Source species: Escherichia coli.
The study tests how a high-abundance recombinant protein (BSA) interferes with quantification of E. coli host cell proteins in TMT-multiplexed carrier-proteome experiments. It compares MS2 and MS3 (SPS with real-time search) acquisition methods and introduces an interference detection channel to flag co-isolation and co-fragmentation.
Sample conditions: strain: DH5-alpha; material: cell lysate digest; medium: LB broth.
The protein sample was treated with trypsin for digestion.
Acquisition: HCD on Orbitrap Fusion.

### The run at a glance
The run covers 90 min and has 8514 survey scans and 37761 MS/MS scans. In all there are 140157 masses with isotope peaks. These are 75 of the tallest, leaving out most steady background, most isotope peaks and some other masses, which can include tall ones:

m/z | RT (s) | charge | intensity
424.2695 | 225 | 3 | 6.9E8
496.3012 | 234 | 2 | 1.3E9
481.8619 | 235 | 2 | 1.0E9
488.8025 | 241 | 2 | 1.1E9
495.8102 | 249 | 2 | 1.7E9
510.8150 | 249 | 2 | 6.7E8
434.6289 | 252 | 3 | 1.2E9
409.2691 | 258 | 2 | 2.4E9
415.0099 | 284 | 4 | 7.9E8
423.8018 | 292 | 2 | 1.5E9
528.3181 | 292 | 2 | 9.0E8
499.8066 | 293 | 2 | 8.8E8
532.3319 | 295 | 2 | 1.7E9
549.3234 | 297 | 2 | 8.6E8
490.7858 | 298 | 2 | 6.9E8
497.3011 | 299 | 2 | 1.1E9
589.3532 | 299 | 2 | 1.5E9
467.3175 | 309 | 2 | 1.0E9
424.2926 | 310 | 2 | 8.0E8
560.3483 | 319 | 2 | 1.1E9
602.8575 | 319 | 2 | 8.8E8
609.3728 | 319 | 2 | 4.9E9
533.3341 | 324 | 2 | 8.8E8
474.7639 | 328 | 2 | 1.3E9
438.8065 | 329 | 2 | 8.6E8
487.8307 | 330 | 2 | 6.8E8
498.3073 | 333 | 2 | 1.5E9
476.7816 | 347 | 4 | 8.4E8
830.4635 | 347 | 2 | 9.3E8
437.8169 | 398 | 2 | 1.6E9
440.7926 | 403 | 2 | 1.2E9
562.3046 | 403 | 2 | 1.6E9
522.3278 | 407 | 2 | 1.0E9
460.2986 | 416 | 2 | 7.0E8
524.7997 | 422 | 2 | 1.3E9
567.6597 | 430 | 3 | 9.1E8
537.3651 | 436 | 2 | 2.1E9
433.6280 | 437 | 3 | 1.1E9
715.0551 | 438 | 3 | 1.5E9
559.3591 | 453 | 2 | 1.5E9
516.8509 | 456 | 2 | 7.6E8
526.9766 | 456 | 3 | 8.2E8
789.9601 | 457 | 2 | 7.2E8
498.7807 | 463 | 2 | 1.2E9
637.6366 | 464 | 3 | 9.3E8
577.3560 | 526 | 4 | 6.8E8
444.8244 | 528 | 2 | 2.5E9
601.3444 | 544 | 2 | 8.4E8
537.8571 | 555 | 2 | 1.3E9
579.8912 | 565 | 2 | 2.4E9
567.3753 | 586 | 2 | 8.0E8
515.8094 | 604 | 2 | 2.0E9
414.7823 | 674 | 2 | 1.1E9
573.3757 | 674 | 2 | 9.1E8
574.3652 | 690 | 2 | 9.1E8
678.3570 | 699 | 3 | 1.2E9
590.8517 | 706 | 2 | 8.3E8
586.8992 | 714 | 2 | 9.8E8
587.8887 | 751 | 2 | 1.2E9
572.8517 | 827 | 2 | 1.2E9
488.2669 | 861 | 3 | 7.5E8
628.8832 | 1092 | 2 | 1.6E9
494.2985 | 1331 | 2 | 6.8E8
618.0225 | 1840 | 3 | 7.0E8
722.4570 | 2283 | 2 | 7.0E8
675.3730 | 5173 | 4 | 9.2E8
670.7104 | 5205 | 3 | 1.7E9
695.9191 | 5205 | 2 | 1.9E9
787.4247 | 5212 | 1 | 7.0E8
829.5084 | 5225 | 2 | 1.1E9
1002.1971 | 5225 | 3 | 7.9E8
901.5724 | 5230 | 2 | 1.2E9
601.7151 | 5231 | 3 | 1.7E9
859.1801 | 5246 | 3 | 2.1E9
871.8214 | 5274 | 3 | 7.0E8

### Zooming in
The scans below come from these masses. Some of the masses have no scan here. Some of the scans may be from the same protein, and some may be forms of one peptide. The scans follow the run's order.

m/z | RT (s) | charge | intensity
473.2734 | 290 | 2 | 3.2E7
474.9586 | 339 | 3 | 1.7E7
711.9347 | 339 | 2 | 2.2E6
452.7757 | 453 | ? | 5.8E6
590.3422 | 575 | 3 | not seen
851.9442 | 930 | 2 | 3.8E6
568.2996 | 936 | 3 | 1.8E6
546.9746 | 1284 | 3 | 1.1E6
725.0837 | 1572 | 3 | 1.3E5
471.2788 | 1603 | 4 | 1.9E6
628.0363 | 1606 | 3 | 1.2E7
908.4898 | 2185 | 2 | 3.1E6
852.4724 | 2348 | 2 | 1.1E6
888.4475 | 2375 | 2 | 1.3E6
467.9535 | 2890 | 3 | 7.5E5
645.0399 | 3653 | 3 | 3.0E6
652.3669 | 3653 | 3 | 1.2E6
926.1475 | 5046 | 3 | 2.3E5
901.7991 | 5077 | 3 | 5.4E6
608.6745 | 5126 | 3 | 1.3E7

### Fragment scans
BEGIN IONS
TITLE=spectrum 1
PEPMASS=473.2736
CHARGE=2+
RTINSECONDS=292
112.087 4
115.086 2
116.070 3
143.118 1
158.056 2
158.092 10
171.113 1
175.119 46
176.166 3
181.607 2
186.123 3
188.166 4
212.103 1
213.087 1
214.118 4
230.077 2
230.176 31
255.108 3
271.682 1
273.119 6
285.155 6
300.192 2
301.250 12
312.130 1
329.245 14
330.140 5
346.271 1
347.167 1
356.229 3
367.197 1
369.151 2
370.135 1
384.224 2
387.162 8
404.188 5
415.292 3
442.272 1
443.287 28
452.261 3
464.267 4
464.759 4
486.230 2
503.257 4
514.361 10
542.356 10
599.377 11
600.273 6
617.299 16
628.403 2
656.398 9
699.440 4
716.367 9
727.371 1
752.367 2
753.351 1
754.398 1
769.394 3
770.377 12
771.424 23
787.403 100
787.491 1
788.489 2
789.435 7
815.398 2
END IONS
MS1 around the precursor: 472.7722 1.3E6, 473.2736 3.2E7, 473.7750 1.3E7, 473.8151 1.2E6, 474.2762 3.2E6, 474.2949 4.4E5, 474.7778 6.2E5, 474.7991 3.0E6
Potential peptides:
- [+229.1629]-VNVGGDR (very high)
Matched peaks: 175.12 is y1; 443.29 is b2; 771.42 is b6; 617.30 is y6; 329.25 is b1; 301.25 is a1; 599.38 is b4; 158.09 is y1-17; 514.36 is a3; 542.36 is b3; 656.40 is b5; 387.16 is y4-17; 600.27 is y6-17; 273.12 is y2-17; 404.19 is y4; 330.14 is y3-17; 503.26 is y5; 214.12 is int(NV); 464.27 is parent-18(2+); 112.09 is immonium R-17; 464.76 is parent-17(2+); 186.12 is int(NV-28); 415.29 is a2; 486.23 is y5-17; 230.08 is int(GGD); 628.40 is a5; 754.40 is b6-17; 347.17 is y3

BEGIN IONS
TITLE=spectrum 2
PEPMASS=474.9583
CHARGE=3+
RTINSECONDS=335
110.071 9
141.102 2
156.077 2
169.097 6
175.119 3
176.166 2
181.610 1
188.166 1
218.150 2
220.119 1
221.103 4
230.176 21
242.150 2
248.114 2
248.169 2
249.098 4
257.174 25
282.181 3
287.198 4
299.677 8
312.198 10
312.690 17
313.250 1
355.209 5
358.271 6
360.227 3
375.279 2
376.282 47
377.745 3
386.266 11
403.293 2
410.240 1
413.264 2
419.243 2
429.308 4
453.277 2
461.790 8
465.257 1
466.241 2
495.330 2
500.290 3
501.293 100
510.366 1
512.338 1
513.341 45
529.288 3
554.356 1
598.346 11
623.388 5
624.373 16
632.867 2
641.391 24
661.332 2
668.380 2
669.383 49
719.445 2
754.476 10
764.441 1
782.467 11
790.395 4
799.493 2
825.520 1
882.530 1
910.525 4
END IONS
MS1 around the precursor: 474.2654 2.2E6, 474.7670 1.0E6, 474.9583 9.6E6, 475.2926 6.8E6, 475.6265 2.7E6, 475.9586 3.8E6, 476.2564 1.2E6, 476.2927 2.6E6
Potential peptides:
- [+229.1629]-GVDPALQHK[+229.1629] (very high)
Matched peaks: 501.29 is b3; 669.38 is b5; 376.28 is y1; 513.34 is y2; 257.17 is y2(2+); 641.39 is y3; 312.69 is y3-17(2+); 624.37 is y3-17; 386.27 is b2; 598.35 is b4; 782.47 is b6; 754.48 is y4; 110.07 is immonium H; 461.79 is y6(2+); 169.10 is int(PA); 358.27 is a2; 623.39 is y3-18; 910.53 is b7; 287.20 is b1; 377.75 is y4(2+); 282.18 is int(PAL); 453.28 is y6-17(2+); 141.10 is int(PA-28); 495.33 is y2-18; 242.15 is int(LQ); 413.26 is y5(2+); 410.24 is int(PALQ); 882.53 is a7; 825.52 is y5

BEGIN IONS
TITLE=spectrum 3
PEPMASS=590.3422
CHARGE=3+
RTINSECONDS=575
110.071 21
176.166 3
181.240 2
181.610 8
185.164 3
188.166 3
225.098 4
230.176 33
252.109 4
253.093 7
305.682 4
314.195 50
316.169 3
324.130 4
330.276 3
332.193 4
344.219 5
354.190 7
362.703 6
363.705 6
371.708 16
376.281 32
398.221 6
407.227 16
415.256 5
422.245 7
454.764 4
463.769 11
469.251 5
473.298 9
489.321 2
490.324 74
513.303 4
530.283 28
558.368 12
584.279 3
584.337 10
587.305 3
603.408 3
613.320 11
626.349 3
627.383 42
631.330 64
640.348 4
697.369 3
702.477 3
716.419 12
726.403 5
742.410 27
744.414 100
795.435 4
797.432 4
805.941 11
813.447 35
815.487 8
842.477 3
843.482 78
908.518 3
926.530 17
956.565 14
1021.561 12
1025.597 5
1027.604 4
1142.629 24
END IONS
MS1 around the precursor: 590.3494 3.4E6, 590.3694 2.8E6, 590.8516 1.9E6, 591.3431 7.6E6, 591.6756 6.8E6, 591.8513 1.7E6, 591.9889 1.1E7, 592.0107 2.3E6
Potential peptides:
- [+229.1629]-NADTLVIADHNK[+229.1629] (very high)
Matched peaks: 744.41 is b5; 843.48 is b6; 490.32 is y2; 631.33 is b4; 314.20 is y3(2+); 627.38 is y3; 813.45 is y5; 376.28 is y1; 530.28 is b3; 742.41 is y4; 1142.63 is b9; 110.07 is immonium H; 926.53 is y6; 371.71 is y4(2+); 407.23 is y5(2+); 956.57 is b7; 716.42 is a5; 613.32 is b4-18; 463.77 is y6(2+); 584.34 is parent-18(3+); 473.30 is y2-17; 815.49 is a6; 253.09 is int(DH); 398.22 is b2-17; 362.70 is y4-18(2+); 726.40 is b5-18; 344.22 is b1; 1025.60 is y7; 415.26 is b2; 225.10 is int(DH-28); 252.11 is int(HN); 1027.60 is b8; 324.13 is int(ADH); 513.30 is y7(2+); 795.44 is y5-18; 640.35 is b10(2+); 305.68 is y3-17(2+); 454.76 is y6-18(2+); 908.52 is y6-18; 697.37 is b11(2+)

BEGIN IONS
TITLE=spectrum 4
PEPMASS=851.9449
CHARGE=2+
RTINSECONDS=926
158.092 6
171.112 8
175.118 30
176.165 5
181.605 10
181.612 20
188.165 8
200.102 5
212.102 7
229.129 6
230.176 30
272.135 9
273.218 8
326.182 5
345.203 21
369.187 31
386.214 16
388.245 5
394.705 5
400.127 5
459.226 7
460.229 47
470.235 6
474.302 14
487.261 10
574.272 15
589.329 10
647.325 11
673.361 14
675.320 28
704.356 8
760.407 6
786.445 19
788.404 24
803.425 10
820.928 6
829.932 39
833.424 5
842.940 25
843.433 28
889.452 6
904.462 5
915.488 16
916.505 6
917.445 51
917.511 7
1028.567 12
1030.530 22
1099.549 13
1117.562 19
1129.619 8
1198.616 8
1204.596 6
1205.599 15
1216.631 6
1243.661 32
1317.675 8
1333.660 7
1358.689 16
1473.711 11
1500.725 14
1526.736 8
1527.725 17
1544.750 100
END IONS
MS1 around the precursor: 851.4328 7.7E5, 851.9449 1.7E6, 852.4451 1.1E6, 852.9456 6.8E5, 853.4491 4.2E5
Potential peptides:
- [+229.1629]-DDNTIEISVTPNR (very high)
Matched peaks: 917.45 is b6; 460.23 is b2; 1243.66 is y11; 369.19 is y3-17; 175.12 is y1; 843.43 is parent-17(2+); 675.32 is b4; 842.94 is parent-18(2+); 788.40 is b5; 1030.53 is b7; 345.20 is b1; 786.45 is y7; 1117.56 is b8; 386.21 is y3; 1358.69 is y12; 915.49 is y8; 574.27 is b3; 673.36 is y6; 1099.55 is b8-18; 1028.57 is y9; 487.26 is y4; 272.14 is y2-17; 1198.62 is b9-18; 1129.62 is y10; 1317.68 is b10; 212.10 is int(PN); 158.09 is y1-17; 889.45 is a6; 470.24 is y4-17; 760.41 is a5; 1216.63 is b9

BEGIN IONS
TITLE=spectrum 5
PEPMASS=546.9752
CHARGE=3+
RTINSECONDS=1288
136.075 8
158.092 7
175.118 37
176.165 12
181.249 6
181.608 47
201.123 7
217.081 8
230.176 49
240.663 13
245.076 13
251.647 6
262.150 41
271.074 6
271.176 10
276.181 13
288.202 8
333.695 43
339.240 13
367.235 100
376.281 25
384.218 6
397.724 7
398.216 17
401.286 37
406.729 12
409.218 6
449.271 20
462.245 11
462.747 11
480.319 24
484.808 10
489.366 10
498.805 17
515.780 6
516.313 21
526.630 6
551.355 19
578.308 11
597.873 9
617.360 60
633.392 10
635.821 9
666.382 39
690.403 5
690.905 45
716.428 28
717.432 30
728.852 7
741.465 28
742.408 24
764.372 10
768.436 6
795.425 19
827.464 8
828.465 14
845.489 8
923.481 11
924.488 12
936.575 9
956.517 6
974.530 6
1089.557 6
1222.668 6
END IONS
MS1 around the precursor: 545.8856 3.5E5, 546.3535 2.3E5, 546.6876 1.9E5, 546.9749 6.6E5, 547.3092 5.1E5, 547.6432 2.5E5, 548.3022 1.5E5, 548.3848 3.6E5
Potential peptides:
- [+229.1629]-HIADEQVTDILR (very high)
Matched peaks: 367.24 is b1; 617.36 is y5; 333.70 is b4(2+); 666.38 is b4; 175.12 is y1; 401.29 is y3; 716.43 is y6; 480.32 is b2; 516.31 is y4; 551.36 is b3; 795.43 is b5; 398.22 is b5(2+); 339.24 is a1; 245.08 is int(DE); 240.66 is b2(2+); 276.18 is b3(2+); 924.49 is b6 isotope; 462.75 is b6(2+) isotope; 923.48 is b6; 462.25 is b6(2+); 271.18 is y2-17; 827.46 is y7-17; 217.08 is int(TD); 288.20 is y2; 158.09 is y1-17; 201.12 is int(VT); 956.52 is y8-17

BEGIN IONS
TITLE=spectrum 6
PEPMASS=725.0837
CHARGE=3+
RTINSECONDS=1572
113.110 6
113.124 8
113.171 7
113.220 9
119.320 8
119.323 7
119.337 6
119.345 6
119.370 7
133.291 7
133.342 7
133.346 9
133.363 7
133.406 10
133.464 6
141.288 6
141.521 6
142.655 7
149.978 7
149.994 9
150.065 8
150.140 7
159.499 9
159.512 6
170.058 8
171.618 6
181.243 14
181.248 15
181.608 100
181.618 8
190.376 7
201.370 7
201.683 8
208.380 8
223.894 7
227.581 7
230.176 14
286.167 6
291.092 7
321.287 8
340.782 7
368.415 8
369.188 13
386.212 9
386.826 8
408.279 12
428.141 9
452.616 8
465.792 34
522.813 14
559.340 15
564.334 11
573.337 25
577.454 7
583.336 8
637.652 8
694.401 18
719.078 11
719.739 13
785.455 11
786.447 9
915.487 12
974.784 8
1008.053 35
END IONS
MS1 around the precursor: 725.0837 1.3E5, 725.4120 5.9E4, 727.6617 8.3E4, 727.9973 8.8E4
Relative to scan 4, the neutral mass is about 470.35 Da heavier. Shared peaks include that scan's y3, y7 and y8.
Potential peptides:
- [+229.1629]-K[+229.1629]LDDNTIEISVTPNR (very high)
Matched peaks: 465.79 is b4(2+); 573.34 is b6(2+); 694.40 is b8(2+); 522.81 is b5(2+); 369.19 is y3-17; 408.28 is b3(2+); 915.49 is y8; 564.33 is b6-18(2+); 719.08 is parent-18(3+); 785.46 is b10-18(2+); 386.21 is y3; 786.45 is y7

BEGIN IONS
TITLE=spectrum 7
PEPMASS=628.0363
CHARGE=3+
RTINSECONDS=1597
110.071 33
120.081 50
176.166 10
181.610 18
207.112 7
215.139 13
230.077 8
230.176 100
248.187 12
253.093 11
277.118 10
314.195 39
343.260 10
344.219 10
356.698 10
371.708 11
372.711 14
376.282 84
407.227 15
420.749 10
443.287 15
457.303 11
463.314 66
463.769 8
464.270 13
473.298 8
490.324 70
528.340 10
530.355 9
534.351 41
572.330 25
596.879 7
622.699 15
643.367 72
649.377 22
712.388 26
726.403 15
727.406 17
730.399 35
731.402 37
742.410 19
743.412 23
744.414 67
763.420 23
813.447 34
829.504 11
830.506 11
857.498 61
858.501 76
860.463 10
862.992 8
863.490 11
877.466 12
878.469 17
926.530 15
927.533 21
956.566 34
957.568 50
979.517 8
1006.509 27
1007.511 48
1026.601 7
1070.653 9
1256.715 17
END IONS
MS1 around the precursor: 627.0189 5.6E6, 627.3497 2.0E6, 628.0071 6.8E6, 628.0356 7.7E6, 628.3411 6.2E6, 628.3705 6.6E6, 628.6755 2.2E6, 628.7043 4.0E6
Relative to scan 3, the neutral mass is about 113.08 Da heavier. Recurring here: scan 3's y2, y3(2+), y4, y4(2+), y5, y5(2+), y6 and y6(2+). Moved by the same mass: that scan's b1 to 457.30 (b2 here), b2 to 528.34 (b3 here), b3 to 643.37 (b4 here), b4 to 744.41 (b5 here), b5 to 857.50 (b6 here).
Potential peptides:
- [+229.1629]-LNADTLVIADHNK[+229.1629] (very high)
Matched peaks: 376.28 is y1; 643.37 is b4; 490.32 is y2; 744.41 is b5; 857.50 is b6; 314.20 is y3(2+); 813.45 is y5; 956.57 is b7; 110.07 is immonium H; 742.41 is y4; 726.40 is b5-18; 926.53 is y6; 407.23 is y5(2+); 457.30 is b2; 830.51 is a6 isotope; 371.71 is y4(2+); 829.50 is a6; 343.26 is b1; 528.34 is b3; 473.30 is y2-17; 463.77 is y6(2+)

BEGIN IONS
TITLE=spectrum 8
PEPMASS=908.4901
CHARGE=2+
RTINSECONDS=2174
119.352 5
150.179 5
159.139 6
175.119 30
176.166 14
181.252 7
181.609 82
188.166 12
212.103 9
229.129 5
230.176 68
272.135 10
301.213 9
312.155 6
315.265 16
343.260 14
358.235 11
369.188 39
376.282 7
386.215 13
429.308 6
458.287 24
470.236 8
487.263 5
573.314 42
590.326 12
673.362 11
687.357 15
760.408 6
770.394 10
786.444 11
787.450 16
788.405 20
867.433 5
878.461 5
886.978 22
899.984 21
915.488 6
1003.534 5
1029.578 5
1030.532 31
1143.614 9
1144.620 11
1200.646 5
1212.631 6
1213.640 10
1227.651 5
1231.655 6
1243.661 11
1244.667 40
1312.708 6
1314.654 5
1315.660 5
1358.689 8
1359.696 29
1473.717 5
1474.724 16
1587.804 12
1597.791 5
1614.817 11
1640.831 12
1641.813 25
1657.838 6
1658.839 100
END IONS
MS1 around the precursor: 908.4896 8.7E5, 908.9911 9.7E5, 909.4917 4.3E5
Compared with scan 4, the neutral mass is about 113.09 Da heavier. Shared peaks include that scan's y1, y3, y4, y6, y7, y8, y11 and y12. Moved by the same mass: that scan's b1 to 458.29 (b2 here), b2 to 573.31 (b3 here), b3 to 687.36 (b4 here), b4 to 788.41 (b5 here), b6 to 1030.53 (b7 here).
Potential peptides:
- [+229.1629]-LDDNTIEISVTPNR (very high)
Matched peaks: 573.31 is b3; 369.19 is y3-17; 1030.53 is b7; 175.12 is y1; 458.29 is b2; 899.98 is parent-17(2+); 788.41 is b5; 315.27 is a1; 687.36 is b4; 343.26 is b1; 386.22 is y3; 1144.62 is b8 isotope; 673.36 is y6; 1243.66 is y11; 786.44 is y7; 272.14 is y2-17; 770.39 is b5-18; 1143.61 is b8; 470.24 is y4-17; 1358.69 is y12; 1212.63 is b9-18; 1312.71 is b10-17; 915.49 is y8; 760.41 is a5; 487.26 is y4; 1473.72 is y13

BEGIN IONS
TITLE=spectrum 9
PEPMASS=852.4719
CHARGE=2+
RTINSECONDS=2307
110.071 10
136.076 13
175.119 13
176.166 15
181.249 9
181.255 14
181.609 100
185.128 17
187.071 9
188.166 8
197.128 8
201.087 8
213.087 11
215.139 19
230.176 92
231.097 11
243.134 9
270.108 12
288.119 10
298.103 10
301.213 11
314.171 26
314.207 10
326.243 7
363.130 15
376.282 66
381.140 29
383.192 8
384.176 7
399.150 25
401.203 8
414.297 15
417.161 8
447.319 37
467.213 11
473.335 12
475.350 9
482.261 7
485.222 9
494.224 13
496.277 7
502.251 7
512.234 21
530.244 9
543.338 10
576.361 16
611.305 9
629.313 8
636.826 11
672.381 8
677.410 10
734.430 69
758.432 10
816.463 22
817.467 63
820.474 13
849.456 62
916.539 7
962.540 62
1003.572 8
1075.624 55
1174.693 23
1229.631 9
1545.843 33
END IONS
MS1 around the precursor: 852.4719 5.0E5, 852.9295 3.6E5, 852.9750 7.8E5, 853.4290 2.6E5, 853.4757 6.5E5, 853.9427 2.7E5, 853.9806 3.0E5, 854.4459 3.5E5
Potential peptides:
- EGETLVLLDGTEAK[+229.1629] (very high)
Matched peaks: 734.43 is y5; 376.28 is y1; 849.46 is y6; 962.54 is y7; 1075.62 is y8; 447.32 is y2; 399.15 is b4-18; 1174.69 is y9; 512.23 is b5-18; 576.36 is y3; 314.21 is int(TLV); 288.12 is a3; 298.10 is b3-18; 677.41 is y4; 530.24 is b5; 187.07 is b2; 611.31 is b6-18; 401.20 is int(GETL); 629.31 is b6; 417.16 is b4; 502.25 is a5; 326.24 is int(LVL)

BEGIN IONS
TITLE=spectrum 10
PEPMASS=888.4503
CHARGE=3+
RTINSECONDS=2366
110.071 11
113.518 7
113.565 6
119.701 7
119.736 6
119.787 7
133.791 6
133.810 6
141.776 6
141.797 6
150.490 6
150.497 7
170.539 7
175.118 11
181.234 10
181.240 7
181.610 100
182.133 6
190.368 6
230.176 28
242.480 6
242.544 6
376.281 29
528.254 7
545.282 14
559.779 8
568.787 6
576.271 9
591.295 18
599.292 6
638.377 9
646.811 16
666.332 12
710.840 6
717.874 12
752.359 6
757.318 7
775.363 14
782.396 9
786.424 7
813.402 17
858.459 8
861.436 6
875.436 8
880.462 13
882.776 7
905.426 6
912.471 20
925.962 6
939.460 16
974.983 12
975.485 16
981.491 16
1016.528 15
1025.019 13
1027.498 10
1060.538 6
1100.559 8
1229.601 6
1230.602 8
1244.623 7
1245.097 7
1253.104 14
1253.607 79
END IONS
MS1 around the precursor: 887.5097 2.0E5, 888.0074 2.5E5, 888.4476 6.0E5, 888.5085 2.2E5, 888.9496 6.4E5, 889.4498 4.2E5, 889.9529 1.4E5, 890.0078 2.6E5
Potential peptides:
- [+229.1629]-GC[+57.0215]EVTEGK[+229.1629]DEWQAVAPSWR (very high)
Matched peaks: 975.49 is b13(2+) isotope; 939.46 is b12(2+); 545.28 is y4; 717.87 is b9(2+); 974.98 is b13(2+); 175.12 is y1; 782.40 is b10(2+); 576.27 is b3; 1230.60 is y10 isotope; 1100.56 is y9; 875.44 is b11(2+); 528.25 is y4-17; 786.42 is y7; 882.78 is parent-17(3+); 1245.10 is b18(2+); 1229.60 is y10; 599.29 is y5-17; 905.43 is b6

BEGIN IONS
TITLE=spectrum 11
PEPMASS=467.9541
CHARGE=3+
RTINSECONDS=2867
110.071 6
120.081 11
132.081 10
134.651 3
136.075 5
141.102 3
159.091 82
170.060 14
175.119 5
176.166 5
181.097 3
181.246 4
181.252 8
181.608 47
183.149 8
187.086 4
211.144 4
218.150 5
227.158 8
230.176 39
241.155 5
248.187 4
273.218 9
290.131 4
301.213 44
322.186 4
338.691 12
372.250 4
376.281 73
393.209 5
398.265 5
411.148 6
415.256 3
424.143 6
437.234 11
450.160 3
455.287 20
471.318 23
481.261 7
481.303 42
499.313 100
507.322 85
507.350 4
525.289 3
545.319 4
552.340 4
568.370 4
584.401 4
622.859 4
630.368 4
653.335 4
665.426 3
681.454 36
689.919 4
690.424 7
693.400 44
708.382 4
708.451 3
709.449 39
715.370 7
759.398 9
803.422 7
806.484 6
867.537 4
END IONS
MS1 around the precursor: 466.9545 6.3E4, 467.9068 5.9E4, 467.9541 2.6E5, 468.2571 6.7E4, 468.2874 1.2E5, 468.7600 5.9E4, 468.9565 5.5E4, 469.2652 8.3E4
Potential peptides:
- [+229.1629]-APTPLWMK[+229.1629] (very high)
Matched peaks: 499.31 is b3; 507.32 is y2; 159.09 is immonium W; 376.28 is y1; 693.40 is y3; 301.21 is b1; 481.30 is b3-18; 709.45 is b5; 681.45 is a5; 471.32 is a3; 338.69 is y3-17(2+); 273.22 is a1; 806.48 is y4; 398.27 is b2

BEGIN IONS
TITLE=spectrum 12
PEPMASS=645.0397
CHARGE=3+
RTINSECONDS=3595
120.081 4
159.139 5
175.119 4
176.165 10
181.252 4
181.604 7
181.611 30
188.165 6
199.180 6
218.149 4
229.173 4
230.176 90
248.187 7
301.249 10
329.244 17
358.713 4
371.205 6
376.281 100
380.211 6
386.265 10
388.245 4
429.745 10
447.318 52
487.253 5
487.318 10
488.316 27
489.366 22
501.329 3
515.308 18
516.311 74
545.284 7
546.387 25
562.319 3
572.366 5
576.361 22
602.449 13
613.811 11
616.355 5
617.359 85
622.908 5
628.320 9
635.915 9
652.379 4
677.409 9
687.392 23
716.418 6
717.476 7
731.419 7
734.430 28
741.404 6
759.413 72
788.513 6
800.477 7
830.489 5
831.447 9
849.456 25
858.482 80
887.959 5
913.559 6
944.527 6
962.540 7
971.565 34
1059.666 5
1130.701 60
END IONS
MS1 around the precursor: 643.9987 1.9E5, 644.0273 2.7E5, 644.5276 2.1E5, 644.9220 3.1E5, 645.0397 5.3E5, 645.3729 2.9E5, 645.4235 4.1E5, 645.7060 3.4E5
Against scan 9, this peptide measures about 229.17 Da heavier. Recurring here: that scan's y1, y2, y3, y4, y5, y6 and y7. Moved by the same mass: scan 9's b5 to 759.41, b6 to 858.48.
Potential peptides:
- [+229.1629]-EGETLVLLDGTEAK[+229.1629] (very high)
Matched peaks: 376.28 is y1; 858.48 is b6; 759.41 is b5; 447.32 is y2; 971.57 is b7; 734.43 is y5; 849.46 is y6; 576.36 is y3; 831.45 is y6-18; 628.32 is b4-18; 677.41 is y4; 962.54 is y7; 731.42 is a5; 545.28 is b3; 741.40 is b5-18; 716.42 is y5-18; 944.53 is y7-18; 830.49 is a6; 388.25 is a2; 358.71 is y5-18(2+)

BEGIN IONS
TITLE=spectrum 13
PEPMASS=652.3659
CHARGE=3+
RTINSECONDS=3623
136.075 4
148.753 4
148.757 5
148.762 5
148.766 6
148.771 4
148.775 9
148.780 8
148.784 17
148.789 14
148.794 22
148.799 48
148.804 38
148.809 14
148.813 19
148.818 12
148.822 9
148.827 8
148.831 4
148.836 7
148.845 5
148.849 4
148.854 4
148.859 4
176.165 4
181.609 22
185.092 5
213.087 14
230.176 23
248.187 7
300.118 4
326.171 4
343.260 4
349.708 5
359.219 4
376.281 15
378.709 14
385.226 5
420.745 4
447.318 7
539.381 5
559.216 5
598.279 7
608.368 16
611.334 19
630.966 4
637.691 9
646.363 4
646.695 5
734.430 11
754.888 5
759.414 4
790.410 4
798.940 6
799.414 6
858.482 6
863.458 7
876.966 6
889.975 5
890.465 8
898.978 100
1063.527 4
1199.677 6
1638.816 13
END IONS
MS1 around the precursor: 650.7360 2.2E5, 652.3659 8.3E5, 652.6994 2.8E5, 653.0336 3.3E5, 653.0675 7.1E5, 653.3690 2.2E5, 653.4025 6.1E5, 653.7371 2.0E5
Potential peptides:
- [+229.1629]-EGETLVLLDGTEAK[+229.1629], carrying a sodium ion in place of a proton (+21.982 Da) at an undetermined site (low)
Matched peaks: 376.28 is y1; 734.43 is y5; 447.32 is y2; 798.94 is y13(2+); 858.48 is b6; 646.70 is parent-17(3+); 759.41 is b5; 359.22 is b1; 646.36 is parent-18(3+)

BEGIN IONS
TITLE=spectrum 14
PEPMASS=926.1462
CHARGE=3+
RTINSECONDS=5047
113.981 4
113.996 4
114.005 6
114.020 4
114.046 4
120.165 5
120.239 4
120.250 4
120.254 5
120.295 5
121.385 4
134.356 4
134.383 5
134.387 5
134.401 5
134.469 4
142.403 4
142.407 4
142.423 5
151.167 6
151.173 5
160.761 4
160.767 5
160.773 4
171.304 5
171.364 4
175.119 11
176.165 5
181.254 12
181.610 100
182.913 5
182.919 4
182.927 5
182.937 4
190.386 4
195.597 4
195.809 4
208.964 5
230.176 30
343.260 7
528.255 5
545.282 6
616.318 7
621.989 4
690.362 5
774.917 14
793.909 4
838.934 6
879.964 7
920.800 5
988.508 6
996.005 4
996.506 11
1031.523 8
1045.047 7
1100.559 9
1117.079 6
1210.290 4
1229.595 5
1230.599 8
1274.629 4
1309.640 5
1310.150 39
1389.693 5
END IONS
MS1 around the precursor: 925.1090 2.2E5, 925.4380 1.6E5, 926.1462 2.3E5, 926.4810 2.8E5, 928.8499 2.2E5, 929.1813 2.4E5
Relative to scan 10, this peptide measures about 113.09 Da heavier. Shared peaks include that scan's y1, y4, y9 and y10. Moved by the same mass, divided by the ion's charge: that scan's b10(2+) to 838.93 (b11(2+) here), b12(2+) to 996.01 (b13(2+) here), b13(2+) to 1031.52 (b14(2+) here).
Potential peptides:
- [+229.1629]-LGC[+57.0215]EVTEGK[+229.1629]DEWQAVAPSWR (high)
Matched peaks: 175.12 is y1; 1100.56 is y9; 1031.52 is b14(2+); 879.96 is y13(2+); 343.26 is b1; 616.32 is y5; 545.28 is y4; 838.93 is b11(2+); 1229.60 is y10; 528.26 is y4-17; 996.01 is b13(2+)

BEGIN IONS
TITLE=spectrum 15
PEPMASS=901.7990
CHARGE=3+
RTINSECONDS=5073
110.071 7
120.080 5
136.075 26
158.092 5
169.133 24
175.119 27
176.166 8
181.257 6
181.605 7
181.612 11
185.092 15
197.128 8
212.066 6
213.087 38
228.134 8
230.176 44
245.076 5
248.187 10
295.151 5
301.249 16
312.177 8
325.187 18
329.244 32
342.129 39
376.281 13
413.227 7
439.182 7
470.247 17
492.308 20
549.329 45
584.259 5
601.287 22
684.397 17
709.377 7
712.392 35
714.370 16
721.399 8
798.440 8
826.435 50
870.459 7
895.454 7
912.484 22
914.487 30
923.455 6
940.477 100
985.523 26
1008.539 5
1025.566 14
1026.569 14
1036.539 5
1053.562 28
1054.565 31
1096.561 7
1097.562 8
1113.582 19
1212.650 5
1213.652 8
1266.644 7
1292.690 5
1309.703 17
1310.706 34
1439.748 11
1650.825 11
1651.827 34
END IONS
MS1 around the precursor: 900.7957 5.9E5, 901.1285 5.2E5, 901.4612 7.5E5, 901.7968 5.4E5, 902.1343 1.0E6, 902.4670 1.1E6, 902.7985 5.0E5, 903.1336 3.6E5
Potential peptides:
- [+229.1629]-VYGYNNIPDEPVQASLIMGTHR (very high)
Matched peaks: 940.48 is b6; 826.44 is b5; 342.13 is int(PDE); 213.09 is int(PD); 712.39 is b4; 1054.57 is b7 isotope; 914.49 is y8; 1053.56 is b7; 175.12 is y1; 136.08 is immonium Y; 985.52 is y9; 169.13 is int(PV-28); 601.29 is y5; 1113.58 is y10; 325.19 is int(NIP); 1309.70 is y12; 470.25 is y4; 714.37 is y6; 185.09 is int(PD-28); 1026.57 is a7 isotope; 1025.57 is a7; 1650.83 is y15; 228.13 is int(NI); 197.13 is int(PV); 1097.56 is y10-17 isotope; 798.44 is a5; 312.18 is y2; 110.07 is immonium H; 1096.56 is y10-17; 439.18 is int(PDEP); 413.23 is y3; 584.26 is y5-17; 295.15 is y2-17; 245.08 is int(DE); 158.09 is y1-17; 1212.65 is y11

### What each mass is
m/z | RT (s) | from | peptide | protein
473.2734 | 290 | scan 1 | [+229.1629]-VNVGGDR | pheT
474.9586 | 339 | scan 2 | [+229.1629]-GVDPALQHK[+229.1629] | pheT
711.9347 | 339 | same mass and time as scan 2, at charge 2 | [+229.1629]-GVDPALQHK[+229.1629] | pheT
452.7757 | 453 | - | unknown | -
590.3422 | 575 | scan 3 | [+229.1629]-NADTLVIADHNK[+229.1629] | pheT
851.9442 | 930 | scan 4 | [+229.1629]-DDNTIEISVTPNR | pheT
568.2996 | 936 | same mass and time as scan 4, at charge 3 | [+229.1629]-DDNTIEISVTPNR | pheT
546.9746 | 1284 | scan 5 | [+229.1629]-HIADEQVTDILR | pheT
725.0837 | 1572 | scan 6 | [+229.1629]-K[+229.1629]LDDNTIEISVTPNR | pheT
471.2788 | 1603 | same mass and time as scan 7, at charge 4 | [+229.1629]-LNADTLVIADHNK[+229.1629] | pheT
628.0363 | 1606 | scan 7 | [+229.1629]-LNADTLVIADHNK[+229.1629] | pheT
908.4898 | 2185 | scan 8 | [+229.1629]-LDDNTIEISVTPNR | pheT
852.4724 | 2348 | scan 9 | EGETLVLLDGTEAK[+229.1629] | pheT
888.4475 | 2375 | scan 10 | [+229.1629]-GC[+57.0215]EVTEGK[+229.1629]DEWQAVAPSWR | pheT
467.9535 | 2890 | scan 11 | [+229.1629]-APTPLWMK[+229.1629] | pheT
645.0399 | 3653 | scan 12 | [+229.1629]-EGETLVLLDGTEAK[+229.1629] | pheT
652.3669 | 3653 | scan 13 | [+229.1629]-EGETLVLLDGTEAK[+229.1629] and a sodium ion in place of a proton (+21.982 Da), position not fixed by the fragments (only a guess) | pheT, if the peptide is right
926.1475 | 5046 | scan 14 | [+229.1629]-LGC[+57.0215]EVTEGK[+229.1629]DEWQAVAPSWR | pheT
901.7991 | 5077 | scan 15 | [+229.1629]-VYGYNNIPDEPVQASLIMGTHR | pheT
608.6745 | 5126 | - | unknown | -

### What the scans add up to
- Scans 1, 2, 3, 4, 5, 6, 7, 8, 9, 10, 11, 12, 14 and 15: 13 peptides of Phenylalanine--tRNA ligase beta subunit (pheT, P07395). These scans cover residues 67-73, 152-166, 228-235, 283-309, 363-371, 420-431, 433-452 and 468-489 of its 795 residues. Scan 13 may belong here too.